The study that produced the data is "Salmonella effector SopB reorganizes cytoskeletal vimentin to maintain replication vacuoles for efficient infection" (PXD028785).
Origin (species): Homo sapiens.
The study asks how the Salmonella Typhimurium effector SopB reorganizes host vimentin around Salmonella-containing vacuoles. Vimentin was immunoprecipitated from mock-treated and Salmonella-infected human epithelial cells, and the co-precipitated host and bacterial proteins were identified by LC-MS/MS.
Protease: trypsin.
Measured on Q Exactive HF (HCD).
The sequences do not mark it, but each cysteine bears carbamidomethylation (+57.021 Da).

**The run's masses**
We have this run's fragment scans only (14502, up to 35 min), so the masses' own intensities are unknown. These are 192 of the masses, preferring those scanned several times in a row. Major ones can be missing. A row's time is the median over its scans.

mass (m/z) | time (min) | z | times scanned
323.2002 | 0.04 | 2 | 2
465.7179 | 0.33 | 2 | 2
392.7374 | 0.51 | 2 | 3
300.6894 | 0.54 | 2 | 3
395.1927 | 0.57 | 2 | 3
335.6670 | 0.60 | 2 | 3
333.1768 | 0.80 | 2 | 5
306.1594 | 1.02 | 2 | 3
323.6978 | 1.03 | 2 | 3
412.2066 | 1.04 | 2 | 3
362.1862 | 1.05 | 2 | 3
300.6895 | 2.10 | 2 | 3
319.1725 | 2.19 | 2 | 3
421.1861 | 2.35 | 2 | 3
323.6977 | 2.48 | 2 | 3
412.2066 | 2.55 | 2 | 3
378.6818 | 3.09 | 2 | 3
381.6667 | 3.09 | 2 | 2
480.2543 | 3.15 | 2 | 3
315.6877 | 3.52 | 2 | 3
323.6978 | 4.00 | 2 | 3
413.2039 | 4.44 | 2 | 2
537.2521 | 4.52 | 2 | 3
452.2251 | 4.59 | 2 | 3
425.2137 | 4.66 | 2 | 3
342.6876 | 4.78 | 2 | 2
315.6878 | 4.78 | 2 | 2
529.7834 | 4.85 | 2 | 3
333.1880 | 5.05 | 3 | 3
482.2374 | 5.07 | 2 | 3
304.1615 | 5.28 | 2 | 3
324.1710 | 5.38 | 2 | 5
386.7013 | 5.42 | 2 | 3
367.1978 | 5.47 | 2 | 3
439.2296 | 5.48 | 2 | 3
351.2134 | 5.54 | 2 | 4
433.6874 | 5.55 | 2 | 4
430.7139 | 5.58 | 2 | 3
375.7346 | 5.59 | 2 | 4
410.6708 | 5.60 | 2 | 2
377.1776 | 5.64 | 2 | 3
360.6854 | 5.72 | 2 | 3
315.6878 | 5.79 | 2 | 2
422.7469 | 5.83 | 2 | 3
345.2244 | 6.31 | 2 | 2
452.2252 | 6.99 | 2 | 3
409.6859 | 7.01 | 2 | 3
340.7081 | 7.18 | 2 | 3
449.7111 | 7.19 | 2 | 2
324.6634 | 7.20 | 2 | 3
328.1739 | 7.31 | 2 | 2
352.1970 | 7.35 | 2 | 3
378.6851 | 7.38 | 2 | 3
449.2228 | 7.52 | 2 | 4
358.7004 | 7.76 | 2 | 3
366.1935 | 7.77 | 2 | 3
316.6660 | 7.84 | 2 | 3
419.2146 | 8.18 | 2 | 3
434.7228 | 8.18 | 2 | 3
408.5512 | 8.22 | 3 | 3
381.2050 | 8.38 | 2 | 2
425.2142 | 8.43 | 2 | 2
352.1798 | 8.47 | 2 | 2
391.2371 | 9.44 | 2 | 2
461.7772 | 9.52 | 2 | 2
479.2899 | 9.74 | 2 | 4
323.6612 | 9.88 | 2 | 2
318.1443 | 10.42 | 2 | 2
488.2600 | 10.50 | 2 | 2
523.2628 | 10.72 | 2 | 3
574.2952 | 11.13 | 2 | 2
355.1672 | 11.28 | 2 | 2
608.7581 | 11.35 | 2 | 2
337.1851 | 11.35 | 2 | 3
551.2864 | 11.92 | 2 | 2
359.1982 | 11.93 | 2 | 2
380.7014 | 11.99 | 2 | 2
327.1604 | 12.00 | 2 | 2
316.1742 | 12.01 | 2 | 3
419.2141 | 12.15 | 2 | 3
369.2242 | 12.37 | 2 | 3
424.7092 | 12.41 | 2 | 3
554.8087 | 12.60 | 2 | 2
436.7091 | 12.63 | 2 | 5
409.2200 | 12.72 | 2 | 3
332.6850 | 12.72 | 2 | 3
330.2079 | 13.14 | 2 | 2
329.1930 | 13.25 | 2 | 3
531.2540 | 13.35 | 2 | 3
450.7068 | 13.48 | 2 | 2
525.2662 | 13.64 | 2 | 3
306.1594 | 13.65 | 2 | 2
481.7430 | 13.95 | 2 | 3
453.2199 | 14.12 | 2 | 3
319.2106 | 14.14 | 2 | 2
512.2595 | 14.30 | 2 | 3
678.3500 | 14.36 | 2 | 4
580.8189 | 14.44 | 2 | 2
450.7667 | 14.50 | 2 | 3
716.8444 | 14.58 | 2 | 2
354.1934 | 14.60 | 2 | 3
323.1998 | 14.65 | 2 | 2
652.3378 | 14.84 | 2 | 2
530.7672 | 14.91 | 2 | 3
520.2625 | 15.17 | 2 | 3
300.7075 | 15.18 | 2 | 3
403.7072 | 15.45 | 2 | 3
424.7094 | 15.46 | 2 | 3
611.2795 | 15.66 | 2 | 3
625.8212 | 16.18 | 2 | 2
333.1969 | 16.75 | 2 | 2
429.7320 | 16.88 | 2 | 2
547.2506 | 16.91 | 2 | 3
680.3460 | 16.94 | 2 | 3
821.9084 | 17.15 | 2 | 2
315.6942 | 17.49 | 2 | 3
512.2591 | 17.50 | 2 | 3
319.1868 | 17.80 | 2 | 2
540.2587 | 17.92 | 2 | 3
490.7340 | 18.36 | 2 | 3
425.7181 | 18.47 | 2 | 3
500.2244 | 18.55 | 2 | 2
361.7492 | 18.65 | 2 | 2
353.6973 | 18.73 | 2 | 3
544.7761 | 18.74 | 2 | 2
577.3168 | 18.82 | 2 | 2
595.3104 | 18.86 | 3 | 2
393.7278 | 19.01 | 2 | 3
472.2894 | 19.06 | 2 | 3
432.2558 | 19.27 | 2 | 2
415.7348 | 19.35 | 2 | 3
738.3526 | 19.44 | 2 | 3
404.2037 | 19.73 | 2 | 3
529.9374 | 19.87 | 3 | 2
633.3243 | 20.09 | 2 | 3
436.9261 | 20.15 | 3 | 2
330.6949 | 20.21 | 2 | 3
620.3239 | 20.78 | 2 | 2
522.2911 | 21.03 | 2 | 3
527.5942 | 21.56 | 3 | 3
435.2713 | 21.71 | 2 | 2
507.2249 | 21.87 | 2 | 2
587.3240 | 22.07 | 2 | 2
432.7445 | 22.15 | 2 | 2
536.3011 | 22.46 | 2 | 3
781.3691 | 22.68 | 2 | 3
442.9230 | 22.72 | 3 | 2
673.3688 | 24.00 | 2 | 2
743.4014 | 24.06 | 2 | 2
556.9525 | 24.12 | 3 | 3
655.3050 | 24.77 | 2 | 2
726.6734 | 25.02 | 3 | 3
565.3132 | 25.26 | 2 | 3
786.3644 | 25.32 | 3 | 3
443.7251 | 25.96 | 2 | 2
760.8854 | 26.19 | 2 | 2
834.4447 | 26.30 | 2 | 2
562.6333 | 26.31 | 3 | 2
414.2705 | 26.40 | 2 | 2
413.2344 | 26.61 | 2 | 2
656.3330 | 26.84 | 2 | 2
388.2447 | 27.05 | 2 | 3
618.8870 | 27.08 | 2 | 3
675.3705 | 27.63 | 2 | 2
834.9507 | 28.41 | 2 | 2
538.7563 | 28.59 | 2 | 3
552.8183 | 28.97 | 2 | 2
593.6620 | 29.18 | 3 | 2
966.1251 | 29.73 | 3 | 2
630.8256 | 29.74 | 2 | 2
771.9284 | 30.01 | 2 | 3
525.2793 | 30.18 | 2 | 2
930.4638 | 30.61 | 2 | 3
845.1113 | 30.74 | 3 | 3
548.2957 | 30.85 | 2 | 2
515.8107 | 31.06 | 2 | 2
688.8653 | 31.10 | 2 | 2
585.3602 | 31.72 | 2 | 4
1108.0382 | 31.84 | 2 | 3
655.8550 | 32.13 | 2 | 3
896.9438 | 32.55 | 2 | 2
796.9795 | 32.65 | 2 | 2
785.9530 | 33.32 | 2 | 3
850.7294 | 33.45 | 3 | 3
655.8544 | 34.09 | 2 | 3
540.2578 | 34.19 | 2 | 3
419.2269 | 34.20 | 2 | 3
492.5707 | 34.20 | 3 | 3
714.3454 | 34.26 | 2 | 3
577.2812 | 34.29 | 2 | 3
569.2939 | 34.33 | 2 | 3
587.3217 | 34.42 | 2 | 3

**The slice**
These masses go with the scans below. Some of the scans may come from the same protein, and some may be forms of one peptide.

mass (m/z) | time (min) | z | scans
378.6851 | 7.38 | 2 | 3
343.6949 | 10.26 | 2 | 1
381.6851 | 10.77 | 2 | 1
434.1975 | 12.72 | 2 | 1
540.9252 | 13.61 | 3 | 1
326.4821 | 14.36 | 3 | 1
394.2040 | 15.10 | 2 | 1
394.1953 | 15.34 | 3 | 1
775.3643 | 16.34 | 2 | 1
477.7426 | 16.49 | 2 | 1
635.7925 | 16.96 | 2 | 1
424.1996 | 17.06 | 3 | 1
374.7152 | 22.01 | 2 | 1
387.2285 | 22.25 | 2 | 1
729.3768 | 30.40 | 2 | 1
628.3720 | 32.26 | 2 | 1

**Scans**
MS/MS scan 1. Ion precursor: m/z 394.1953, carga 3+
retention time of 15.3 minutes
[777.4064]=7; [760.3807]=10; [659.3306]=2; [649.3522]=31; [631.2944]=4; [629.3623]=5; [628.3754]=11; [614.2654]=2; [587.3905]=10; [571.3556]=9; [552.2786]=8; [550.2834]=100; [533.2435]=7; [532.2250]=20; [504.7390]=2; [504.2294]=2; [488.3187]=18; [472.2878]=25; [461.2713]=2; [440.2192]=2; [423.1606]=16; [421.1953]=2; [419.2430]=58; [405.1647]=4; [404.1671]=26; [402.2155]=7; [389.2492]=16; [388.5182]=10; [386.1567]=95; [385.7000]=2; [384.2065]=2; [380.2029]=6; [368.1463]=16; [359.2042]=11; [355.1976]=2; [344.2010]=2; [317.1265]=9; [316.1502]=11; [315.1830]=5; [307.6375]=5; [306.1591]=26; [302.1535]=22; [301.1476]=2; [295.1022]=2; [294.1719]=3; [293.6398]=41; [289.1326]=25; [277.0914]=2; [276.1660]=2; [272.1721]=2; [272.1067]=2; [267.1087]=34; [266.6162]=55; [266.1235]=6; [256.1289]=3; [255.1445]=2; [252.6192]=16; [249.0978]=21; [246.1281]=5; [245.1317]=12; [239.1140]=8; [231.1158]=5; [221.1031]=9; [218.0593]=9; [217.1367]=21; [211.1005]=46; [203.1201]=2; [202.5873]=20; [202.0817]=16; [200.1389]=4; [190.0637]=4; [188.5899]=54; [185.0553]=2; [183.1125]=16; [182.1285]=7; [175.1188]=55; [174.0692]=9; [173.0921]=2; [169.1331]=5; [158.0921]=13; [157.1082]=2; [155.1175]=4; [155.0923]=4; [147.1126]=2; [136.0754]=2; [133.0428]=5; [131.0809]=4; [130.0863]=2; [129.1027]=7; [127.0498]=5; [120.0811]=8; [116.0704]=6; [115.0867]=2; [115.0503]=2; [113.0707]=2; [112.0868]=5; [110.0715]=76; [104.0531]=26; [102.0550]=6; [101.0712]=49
Ions assigned:
550.2834,y(4)
386.1567,b(3)-H2O
110.0715,imm(H)
419.2430,y(3)
266.6162,b(4)²⁺
175.1188,y(1)
101.0712,imm(Q)
267.1087,b(2)
649.3522,y(5)
104.0531,imm(M)
306.1591,y(2)
404.1671,b(3)
289.1326,y(2)-NH3
217.1367,ML-CO internal
249.0978,b(2)-H2O
532.2250,b(4)
202.5873,b(3)²⁺
158.0921,y(1)-NH3
245.1317,ML internal
316.1502,b(5)²⁺
388.5182,p-NH3³⁺
760.3807,y(6)-NH3
239.1140,a(2)
777.4064,y(6)
402.2155,y(3)-NH3
266.1235,HQ internal
102.0550,imm(E)
307.6375,b(5)-NH3²⁺
231.1158,VM internal
112.0868,imm(R-NH3)
631.2944,b(5)
203.1201,VM-CO internal
614.2654,b(5)-NH3
344.2010,VML internal
157.1082,y(1)-H2O
504.2294,a(4)
Proposed sequence: HEHQVMLMR (99%)

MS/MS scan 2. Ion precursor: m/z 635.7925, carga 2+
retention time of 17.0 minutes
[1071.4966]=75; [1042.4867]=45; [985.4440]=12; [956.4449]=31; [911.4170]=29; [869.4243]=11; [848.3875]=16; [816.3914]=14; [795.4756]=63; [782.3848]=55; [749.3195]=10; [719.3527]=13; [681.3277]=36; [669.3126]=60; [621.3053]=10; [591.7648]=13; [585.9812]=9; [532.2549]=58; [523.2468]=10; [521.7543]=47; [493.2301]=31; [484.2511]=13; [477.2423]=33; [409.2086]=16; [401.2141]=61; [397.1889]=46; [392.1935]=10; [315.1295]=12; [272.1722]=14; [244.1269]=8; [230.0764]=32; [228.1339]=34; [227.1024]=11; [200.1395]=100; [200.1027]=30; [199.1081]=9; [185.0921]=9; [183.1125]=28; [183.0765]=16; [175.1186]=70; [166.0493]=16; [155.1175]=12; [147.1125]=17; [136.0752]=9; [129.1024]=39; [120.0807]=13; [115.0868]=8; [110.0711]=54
Ions assigned:
1071.4966,y(9)
175.1186,y(1)
401.2141,y(3)
669.3126,y(5)
532.2549,y(4)
110.0711,imm(H)
200.1027,b(2)
183.0765,b(2)-NH3
591.7648,y(10)-NH3²⁺
315.1295,b(3)
869.4243,y(7)
Proposed sequence: AQDSSLHMPER (99%)

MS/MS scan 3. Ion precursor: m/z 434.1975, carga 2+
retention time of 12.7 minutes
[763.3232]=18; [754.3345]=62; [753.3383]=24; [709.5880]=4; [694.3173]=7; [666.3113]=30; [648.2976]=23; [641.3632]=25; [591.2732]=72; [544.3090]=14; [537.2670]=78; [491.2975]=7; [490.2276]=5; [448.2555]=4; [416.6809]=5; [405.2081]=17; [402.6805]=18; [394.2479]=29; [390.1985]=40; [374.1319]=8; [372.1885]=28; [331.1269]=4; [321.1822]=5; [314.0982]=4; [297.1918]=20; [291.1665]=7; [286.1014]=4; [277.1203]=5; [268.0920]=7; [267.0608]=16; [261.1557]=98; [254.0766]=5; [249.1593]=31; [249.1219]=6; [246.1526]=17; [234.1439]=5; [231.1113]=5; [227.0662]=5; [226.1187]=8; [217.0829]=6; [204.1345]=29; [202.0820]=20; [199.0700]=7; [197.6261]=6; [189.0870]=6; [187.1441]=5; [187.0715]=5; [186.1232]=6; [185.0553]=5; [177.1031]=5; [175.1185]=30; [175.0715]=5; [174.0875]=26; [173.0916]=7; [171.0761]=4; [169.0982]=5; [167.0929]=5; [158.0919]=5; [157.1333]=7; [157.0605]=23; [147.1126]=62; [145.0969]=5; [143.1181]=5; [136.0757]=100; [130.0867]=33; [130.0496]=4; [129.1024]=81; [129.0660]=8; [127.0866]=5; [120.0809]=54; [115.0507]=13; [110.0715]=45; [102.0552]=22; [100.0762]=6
Ions assigned:
261.1557,y(3)
129.1024,y(1)-H2O
537.2670,y(5)
147.1126,y(1)
120.0809,imm(F)
390.1985,y(4)
130.0867,y(1)-NH3
666.3113,y(6)
204.1345,y(2)
372.1885,y(4)-H2O
174.0875,a(2)
753.3383,y(7)
648.2976,y(6)-H2O
102.0552,imm(E)
202.0820,b(2)
186.1232,y(2)-H2O
185.0553,b(2)-NH3
314.0982,b(3)-NH3
331.1269,b(3)
Proposed sequence: NSEFEGGK (99%)

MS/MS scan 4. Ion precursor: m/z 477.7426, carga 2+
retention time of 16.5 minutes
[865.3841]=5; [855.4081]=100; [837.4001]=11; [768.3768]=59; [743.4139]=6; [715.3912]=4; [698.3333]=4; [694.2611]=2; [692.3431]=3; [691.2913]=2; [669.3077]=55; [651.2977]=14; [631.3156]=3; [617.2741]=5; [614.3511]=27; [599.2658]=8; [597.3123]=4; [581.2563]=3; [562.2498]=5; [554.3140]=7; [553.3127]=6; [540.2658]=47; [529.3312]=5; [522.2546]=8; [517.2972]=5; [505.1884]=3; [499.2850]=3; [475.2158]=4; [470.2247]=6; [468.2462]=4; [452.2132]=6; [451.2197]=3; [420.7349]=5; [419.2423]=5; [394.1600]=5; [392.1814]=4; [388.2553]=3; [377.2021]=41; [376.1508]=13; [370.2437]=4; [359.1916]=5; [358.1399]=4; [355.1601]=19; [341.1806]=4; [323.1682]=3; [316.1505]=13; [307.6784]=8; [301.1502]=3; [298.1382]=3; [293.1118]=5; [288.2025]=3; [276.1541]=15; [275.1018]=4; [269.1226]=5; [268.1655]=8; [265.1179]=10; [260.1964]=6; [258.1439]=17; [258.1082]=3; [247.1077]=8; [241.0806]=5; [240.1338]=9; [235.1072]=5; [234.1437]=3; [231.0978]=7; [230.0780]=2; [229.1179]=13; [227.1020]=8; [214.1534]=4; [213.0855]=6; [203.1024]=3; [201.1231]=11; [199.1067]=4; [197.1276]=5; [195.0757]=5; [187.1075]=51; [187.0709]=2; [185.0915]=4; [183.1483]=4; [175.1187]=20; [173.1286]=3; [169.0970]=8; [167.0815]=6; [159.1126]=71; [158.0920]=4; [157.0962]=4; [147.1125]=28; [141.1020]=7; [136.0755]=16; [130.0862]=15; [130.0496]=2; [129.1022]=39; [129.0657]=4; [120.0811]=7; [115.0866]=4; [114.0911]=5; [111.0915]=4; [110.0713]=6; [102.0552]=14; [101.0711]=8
Ions assigned:
855.4081,y(7)
159.1126,a(2)
768.3768,y(6)
669.3077,y(5)
187.1075,b(2)
540.2658,y(4)
377.2021,y(3)
129.1022,y(1)-H2O
147.1125,y(1)
258.1439,y(2)-H2O
136.0755,imm(Y)
130.0862,y(1)-NH3
276.1541,y(2)
651.2977,y(5)-H2O
102.0552,imm(E)
229.1179,VE internal
316.1505,SVE internal
376.1508,EYT-H2O internal
201.1231,VE-CO internal
837.4001,y(7)-H2O
265.1179,YT internal
522.2546,y(4)-H2O
247.1077,YT-H2O internal
268.1655,b(3)-H2O
169.0970,b(2)-H2O
231.0978,TE internal
213.0855,TE-H2O internal
394.1600,EYT internal
359.1916,y(3)-H2O
293.1118,EY internal
275.1018,EY-H2O internal
392.1814,VEY internal
298.1382,SVE-H2O internal
203.1024,TE-CO internal
Proposed sequence: VSVEYTEK (99%)

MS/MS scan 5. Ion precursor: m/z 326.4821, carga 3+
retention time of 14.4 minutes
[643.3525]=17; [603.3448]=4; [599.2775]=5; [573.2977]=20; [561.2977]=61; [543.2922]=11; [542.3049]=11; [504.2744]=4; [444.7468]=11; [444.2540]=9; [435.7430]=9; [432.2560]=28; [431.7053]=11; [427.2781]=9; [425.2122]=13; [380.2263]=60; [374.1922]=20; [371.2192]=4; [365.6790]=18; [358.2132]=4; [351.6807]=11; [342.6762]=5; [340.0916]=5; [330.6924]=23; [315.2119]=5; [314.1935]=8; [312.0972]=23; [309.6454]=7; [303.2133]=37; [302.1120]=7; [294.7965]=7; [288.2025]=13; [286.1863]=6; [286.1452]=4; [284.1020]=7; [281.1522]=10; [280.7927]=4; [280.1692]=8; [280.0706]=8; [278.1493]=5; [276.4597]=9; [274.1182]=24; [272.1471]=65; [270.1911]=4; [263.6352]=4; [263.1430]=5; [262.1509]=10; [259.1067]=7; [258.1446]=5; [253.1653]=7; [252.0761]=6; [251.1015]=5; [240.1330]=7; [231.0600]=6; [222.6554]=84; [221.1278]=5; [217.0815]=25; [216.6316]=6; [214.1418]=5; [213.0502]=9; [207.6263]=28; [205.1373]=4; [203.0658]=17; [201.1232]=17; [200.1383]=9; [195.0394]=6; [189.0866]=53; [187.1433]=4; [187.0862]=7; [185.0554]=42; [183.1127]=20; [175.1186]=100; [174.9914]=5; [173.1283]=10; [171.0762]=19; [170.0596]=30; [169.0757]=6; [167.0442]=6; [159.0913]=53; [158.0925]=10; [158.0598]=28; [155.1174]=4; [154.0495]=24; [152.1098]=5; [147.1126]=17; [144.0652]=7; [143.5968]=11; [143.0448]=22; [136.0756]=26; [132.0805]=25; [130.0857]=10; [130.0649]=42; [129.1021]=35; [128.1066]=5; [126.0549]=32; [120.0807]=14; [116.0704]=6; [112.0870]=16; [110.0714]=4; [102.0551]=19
Ions assigned:
175.1186,y(1)
272.1471,y(4)-H2O²⁺
561.2977,y(4)
159.0913,imm(W)
303.2133,y(2)
207.6263,y(3)-H2O²⁺
432.2560,y(3)
374.1922,y(5)²⁺
102.0551,imm(E)
365.6790,y(5)-NH3²⁺
203.0658,a(2)
112.0870,imm(R-NH3)
431.7053,y(6)²⁺
543.2922,y(4)-H2O
143.5968,y(2)-NH3²⁺
281.1522,y(4)²⁺
158.0925,y(1)-NH3
213.0502,b(2)-H2O
231.0600,b(2)
286.1863,y(2)-NH3
216.6316,y(3)²⁺
152.1098,y(2)²⁺
Proposed sequence: DDWEEKR (99%)

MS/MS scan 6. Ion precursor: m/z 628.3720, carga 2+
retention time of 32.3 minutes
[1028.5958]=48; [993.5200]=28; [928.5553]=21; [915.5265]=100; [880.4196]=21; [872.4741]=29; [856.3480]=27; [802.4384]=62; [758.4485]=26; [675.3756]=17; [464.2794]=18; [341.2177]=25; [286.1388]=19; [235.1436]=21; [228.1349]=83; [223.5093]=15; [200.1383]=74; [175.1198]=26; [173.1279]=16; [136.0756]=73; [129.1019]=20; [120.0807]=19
Ions assigned:
915.5265,y(8)
228.1349,b(2)
200.1383,a(2)
802.4384,y(7)
1028.5958,y(9)
175.1198,y(1)
341.2177,b(3)
Proposed sequence: NLIIEAVTNLR (85%); else something else (15%)

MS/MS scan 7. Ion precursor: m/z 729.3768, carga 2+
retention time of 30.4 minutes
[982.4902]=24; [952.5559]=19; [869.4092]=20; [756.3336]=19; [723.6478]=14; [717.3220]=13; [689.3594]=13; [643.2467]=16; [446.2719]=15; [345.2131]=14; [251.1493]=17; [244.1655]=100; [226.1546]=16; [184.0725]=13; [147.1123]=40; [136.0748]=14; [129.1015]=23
Ions assigned:
244.1655,y(2)
147.1123,y(1)
982.4902,b(9)
129.1015,y(1)-H2O
869.4092,b(8)
756.3336,b(7)
952.5559,y(8)
251.1493,HL internal
226.1546,y(2)-H2O
643.2467,b(6)
345.2131,y(3)
Proposed sequence: ADDGFHLLLMTPK (99%)

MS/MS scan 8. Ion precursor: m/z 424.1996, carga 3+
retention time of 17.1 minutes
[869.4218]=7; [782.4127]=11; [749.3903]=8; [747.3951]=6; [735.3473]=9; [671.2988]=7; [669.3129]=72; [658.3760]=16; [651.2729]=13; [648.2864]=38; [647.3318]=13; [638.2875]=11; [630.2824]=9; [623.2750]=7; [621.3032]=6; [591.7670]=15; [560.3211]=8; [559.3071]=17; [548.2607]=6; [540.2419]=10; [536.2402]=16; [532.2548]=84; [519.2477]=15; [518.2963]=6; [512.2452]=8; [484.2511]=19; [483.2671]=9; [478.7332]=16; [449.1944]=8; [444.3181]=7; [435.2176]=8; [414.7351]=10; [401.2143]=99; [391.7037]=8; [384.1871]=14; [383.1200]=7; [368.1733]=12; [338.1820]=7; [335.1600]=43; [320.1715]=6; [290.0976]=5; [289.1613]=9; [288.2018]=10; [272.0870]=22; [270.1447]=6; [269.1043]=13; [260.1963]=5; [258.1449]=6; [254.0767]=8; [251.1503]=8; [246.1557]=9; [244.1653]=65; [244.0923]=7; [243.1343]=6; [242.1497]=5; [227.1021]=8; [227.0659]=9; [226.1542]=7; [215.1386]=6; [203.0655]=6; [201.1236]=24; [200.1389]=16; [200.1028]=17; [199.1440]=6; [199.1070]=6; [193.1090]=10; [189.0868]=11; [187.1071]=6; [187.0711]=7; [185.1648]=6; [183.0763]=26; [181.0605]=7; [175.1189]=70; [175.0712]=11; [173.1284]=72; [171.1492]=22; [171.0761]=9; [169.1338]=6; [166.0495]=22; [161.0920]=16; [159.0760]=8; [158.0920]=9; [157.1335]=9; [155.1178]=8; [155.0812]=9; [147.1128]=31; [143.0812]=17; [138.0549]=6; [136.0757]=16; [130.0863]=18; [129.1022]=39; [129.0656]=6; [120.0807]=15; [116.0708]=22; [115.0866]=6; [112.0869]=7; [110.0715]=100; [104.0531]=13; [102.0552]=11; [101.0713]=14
Same neutral mass as scan 2, at another charge and at about the same time. The peaks in common include scan 2's b(2), y(1), y(3), y(4), y(5) and y(7).
Ions assigned:
110.0715,imm(H)
401.2143,y(3)
532.2548,y(4)
669.3129,y(5)
175.1189,y(1)
335.1600,y(5)²⁺
183.0763,b(2)-NH3
272.0870,DSS-H2O internal
200.1028,b(2)
478.7332,y(8)²⁺
591.7670,y(10)-NH3²⁺
101.0713,imm(Q)
384.1871,y(3)-NH3
104.0531,imm(M)
102.0552,imm(E)
158.0920,y(1)-NH3
391.7037,y(6)²⁺
435.2176,y(7)²⁺
869.4218,y(7)
338.1820,SLH internal
112.0869,imm(R-NH3)
320.1715,SLH-H2O internal
290.0976,DSS internal
Proposed sequence: AQDSSLHMPER (99%)

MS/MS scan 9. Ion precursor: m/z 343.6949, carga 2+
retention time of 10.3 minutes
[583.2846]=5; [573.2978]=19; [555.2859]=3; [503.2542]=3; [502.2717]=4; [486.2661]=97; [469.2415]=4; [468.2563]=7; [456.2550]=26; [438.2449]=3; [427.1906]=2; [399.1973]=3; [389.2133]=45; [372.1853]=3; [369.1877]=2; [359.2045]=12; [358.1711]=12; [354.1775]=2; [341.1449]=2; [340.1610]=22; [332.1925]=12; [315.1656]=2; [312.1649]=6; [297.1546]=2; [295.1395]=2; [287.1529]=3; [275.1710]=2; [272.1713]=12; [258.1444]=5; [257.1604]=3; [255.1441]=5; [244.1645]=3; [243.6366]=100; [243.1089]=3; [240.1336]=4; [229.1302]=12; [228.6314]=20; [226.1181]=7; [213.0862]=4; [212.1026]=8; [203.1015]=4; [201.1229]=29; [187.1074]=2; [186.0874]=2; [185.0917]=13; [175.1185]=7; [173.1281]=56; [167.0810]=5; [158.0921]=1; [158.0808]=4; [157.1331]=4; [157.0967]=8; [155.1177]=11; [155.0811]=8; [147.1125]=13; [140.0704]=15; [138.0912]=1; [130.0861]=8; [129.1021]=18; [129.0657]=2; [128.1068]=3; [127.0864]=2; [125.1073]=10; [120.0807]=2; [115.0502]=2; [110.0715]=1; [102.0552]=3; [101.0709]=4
Ions assigned:
243.6366,y(5)²⁺
486.2661,y(5)
173.1281,a(2)
389.2133,y(4)
201.1229,b(2)
340.1610,PGGQ internal
573.2978,y(6)
129.1021,y(1)-H2O
185.0917,SP internal
147.1125,y(1)
332.1925,y(3)
212.1026,PGG internal
155.0811,PG internal
130.0861,y(1)-NH3
157.0967,SP-CO internal
167.0810,SP-H2O internal
258.1444,y(2)-NH3
101.0709,imm(Q)
469.2415,y(5)-NH3
372.1853,y(4)-NH3
257.1604,y(2)-H2O
287.1529,y(6)²⁺
243.1089,GGQ internal
555.2859,y(6)-H2O
315.1656,y(3)-NH3
186.0874,GQ internal
275.1710,y(2)
115.0502,GG internal
127.0864,PG-CO internal
158.0921,GQ-CO internal
Proposed sequence: LSPGGQK (99%)

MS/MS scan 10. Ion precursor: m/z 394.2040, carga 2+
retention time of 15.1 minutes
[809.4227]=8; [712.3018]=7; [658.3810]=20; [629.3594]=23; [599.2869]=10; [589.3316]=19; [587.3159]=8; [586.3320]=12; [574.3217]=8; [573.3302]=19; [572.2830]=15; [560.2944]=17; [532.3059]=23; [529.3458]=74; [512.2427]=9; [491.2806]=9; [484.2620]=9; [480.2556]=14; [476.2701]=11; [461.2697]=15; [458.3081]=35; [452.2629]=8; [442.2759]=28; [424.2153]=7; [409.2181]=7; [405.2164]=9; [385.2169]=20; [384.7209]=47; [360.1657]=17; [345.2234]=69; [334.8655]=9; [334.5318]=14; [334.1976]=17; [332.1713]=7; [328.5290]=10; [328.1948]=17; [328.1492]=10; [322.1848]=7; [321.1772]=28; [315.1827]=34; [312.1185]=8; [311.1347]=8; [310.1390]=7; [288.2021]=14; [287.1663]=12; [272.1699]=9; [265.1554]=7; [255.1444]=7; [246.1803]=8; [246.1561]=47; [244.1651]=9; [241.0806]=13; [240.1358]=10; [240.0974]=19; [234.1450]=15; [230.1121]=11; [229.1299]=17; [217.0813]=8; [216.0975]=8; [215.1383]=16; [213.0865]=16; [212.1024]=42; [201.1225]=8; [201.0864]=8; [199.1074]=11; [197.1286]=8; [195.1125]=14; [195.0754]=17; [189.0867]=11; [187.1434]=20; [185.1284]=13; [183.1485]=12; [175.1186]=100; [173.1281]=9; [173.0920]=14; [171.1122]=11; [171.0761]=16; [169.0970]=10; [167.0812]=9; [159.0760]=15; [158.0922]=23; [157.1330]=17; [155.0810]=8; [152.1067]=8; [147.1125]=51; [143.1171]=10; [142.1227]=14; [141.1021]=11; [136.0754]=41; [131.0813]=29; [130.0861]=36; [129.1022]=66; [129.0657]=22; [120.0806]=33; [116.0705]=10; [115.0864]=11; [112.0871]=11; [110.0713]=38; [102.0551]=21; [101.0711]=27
Ions assigned: no assignments
Proposed sequence: unassigned

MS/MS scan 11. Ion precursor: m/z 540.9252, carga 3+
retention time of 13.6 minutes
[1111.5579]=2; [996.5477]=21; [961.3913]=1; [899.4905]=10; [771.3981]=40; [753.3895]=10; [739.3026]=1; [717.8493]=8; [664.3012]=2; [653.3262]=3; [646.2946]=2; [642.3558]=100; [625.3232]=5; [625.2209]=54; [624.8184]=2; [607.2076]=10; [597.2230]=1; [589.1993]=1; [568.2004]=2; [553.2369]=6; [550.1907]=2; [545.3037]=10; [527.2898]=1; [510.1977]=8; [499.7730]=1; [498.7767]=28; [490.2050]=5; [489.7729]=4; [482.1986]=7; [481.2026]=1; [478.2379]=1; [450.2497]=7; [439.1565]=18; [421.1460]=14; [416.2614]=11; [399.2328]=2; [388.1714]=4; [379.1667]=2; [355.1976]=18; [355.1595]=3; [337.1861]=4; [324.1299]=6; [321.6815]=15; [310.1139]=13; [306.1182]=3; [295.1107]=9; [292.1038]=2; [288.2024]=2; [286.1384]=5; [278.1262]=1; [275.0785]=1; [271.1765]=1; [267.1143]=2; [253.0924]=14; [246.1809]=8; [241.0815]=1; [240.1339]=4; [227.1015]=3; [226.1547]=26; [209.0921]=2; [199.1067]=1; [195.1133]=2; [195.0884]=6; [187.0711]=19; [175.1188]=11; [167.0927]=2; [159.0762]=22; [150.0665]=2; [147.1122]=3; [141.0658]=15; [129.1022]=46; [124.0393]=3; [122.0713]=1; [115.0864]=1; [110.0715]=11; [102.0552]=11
Ions assigned:
642.3558,y(5)
625.2209,b(6)
771.3981,y(6)
498.7767,y(8)²⁺
226.1547,PK internal
159.0762,a(2)
996.5477,y(8)
187.0711,b(2)
439.1565,EGHD internal
355.1976,PKE internal
321.6815,y(5)²⁺
253.0924,HD internal
310.1139,GHD internal
416.2614,y(3)
102.0552,imm(E)
110.0715,imm(H)
175.1188,y(1)
545.3037,y(4)
607.2076,b(6)-H2O
899.4905,y(7)
753.3895,y(6)-H2O
510.1977,b(5)
717.8493,y(12)²⁺
482.1986,a(5)
450.2497,y(7)²⁺
195.0884,GH internal
324.1299,EGH internal
625.3232,y(5)-NH3
490.2050,b(9)²⁺
337.1861,PKE-H2O internal
489.7729,y(8)-H2O²⁺
653.3262,y(11)²⁺
306.1182,EGH-H2O internal
227.1015,EP internal
355.1595,PEQ internal
624.8184,y(10)²⁺
167.0927,GH-CO internal
209.0921,EP-H2O internal
288.2024,y(2)
399.2328,y(3)-NH3
961.3913,b(9)-H2O
199.1067,EP-CO internal
481.2026,b(9)-H2O²⁺
527.2898,y(4)-H2O
597.2230,a(6)
271.1765,y(2)-NH3
478.2379,HDPK internal
Proposed sequence: GEEGHDPKEPEQLR (99%)

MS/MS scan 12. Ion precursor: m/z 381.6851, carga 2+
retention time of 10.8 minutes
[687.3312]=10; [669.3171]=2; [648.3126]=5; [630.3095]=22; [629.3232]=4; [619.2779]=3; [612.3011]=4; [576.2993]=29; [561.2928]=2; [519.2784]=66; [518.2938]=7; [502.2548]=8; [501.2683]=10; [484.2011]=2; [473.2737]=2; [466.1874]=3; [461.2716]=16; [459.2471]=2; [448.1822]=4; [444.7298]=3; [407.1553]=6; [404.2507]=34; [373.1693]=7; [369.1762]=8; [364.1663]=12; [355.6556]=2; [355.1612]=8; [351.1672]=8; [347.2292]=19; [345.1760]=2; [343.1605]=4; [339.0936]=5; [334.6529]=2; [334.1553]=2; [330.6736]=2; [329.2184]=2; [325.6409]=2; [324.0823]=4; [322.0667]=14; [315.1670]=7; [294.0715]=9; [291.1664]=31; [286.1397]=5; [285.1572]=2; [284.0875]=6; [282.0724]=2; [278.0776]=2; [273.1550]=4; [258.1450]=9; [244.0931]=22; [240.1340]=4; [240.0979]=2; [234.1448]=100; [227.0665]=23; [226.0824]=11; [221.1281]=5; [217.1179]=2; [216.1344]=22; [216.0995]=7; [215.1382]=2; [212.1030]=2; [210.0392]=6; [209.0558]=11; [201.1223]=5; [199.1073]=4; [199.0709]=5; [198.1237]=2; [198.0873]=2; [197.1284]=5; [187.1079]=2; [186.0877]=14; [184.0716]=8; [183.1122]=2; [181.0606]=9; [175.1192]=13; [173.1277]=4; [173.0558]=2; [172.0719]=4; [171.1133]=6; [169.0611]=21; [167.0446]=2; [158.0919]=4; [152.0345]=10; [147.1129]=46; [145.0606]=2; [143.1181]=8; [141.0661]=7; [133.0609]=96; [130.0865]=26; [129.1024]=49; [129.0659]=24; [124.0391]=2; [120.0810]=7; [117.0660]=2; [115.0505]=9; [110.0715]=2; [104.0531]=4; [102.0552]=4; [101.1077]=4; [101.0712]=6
Ions assigned:
519.2784,y(5)
129.1024,y(1)-H2O
147.1129,y(1)
404.2507,y(4)
130.0865,y(1)-NH3
227.0665,b(2)-NH3
244.0931,b(2)
630.3095,y(6)-H2O
347.2292,y(3)
226.0824,b(2)-H2O
501.2683,y(5)-H2O
258.1450,GSL internal
502.2548,y(5)-NH3
373.1693,p-NH3²⁺
216.0995,a(2)
102.0552,imm(E)
240.1340,GSL-H2O internal
101.1077,imm(K)
329.2184,y(3)-H2O
Proposed sequence: NEDGSLK (90%); else NEDGLSK (5%)

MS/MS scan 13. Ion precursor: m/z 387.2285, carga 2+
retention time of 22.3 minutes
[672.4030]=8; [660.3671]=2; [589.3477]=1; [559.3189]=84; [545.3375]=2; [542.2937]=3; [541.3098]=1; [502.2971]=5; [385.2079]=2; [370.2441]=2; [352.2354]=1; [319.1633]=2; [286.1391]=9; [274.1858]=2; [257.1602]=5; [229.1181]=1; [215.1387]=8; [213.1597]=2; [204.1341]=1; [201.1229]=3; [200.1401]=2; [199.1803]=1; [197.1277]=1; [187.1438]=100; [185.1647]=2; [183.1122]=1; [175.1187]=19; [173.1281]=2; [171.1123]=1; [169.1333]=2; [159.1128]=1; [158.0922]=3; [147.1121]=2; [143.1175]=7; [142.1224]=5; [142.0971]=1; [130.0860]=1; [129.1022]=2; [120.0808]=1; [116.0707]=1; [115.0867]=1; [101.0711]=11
Ions assigned: no assignments
Proposed sequence: not identified

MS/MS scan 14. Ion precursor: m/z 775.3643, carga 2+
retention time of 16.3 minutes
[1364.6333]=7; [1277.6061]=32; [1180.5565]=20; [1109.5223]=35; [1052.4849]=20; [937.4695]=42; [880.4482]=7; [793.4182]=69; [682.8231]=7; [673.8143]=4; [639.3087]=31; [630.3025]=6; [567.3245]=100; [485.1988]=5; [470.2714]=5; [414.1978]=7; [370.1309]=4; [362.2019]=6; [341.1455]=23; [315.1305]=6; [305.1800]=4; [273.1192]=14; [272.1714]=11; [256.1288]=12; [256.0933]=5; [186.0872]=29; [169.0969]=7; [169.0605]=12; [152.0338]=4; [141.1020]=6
Ions assigned:
567.3245,y(5)
793.4182,y(7)
937.4695,y(9)
1109.5223,y(11)
1277.6061,y(13)
639.3087,y(13)²⁺
186.0872,b(2)
341.1455,PAGD internal
1180.5565,y(12)
273.1192,b(3)
169.0605,b(2)-NH3
256.1288,SPA internal
272.1714,y(2)
1364.6333,y(14)
682.8231,y(14)²⁺
880.4482,y(8)
169.0969,PA internal
141.1020,PA-CO internal
630.3025,y(13)-H2O²⁺
485.1988,PAGDGS internal
470.2714,y(4)
256.0933,b(3)-NH3
673.8143,y(14)-H2O²⁺
Proposed sequence: GQSPAGDGSPEPPTPR (99%)

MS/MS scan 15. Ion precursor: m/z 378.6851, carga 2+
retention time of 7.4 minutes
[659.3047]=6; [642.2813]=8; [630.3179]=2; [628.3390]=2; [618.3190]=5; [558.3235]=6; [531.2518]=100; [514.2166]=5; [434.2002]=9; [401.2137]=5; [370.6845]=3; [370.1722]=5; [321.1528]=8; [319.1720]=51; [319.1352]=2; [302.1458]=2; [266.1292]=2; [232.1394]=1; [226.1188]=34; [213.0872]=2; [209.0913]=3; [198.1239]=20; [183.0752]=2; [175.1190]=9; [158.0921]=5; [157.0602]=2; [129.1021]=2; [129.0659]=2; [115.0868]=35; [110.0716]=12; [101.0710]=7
Ions assigned:
531.2518,y(5)
319.1720,y(3)
226.1188,b(2)
198.1239,a(2)
175.1190,y(1)
434.2002,y(4)
321.1528,y(6)-H2O²⁺
642.2813,y(6)-NH3
101.0710,imm(Q)
659.3047,y(6)
158.0921,y(1)-NH3
370.1722,p-NH3²⁺
209.0913,b(2)-NH3
213.0872,PD internal
302.1458,y(3)-NH3
266.1292,y(5)²⁺
232.1394,y(2)
Proposed sequence: PQPDSGR (99%)

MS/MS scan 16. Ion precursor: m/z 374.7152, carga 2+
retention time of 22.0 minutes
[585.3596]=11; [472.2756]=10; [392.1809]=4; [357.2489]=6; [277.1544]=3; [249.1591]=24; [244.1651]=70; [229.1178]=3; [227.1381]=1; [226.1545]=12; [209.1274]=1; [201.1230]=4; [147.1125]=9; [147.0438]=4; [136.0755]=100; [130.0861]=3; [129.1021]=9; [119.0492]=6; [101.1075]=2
Ions assigned: no assignments
Proposed sequence: unassigned

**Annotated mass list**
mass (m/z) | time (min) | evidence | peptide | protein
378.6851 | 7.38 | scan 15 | PQPDSGR | HNRNPA3
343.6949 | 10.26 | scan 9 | LSPGGQK | MBOAT7
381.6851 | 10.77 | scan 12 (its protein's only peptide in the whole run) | NEDGSLK | TRANK1 (rests on one peptide)
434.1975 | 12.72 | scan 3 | NSEFEGGK | NUP88
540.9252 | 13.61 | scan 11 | GEEGHDPKEPEQLR | HNRNPA3
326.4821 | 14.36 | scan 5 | DDWEEKR | MATR3
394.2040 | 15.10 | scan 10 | no label | -
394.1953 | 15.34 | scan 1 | HEHQVMLMR | NONO
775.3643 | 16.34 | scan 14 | GQSPAGDGSPEPPTPR | NOL6
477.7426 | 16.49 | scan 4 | VSVEYTEK | EMG1
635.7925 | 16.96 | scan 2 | AQDSSLHMPER | MYBBP1A
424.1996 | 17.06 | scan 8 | AQDSSLHMPER | MYBBP1A
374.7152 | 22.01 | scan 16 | no label | -
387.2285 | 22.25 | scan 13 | no label | -
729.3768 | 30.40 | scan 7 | ADDGFHLLLMTPK | NOL6
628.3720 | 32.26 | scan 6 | NLIIEAVTNLR | GTF3C1

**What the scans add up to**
- Scans 7 and 14: 2 peptides of Nucleolar protein 6 (NOL6, Q9H6R4). These scans cover residues 281-296 and 452-464 of its 1146 residues.
- Scans 11 and 15: 2 peptides of Heterogeneous nuclear ribonucleoprotein A3 (HNRNPA3, P51991). These scans cover residues 10-16 and 22-35 of its 378 residues.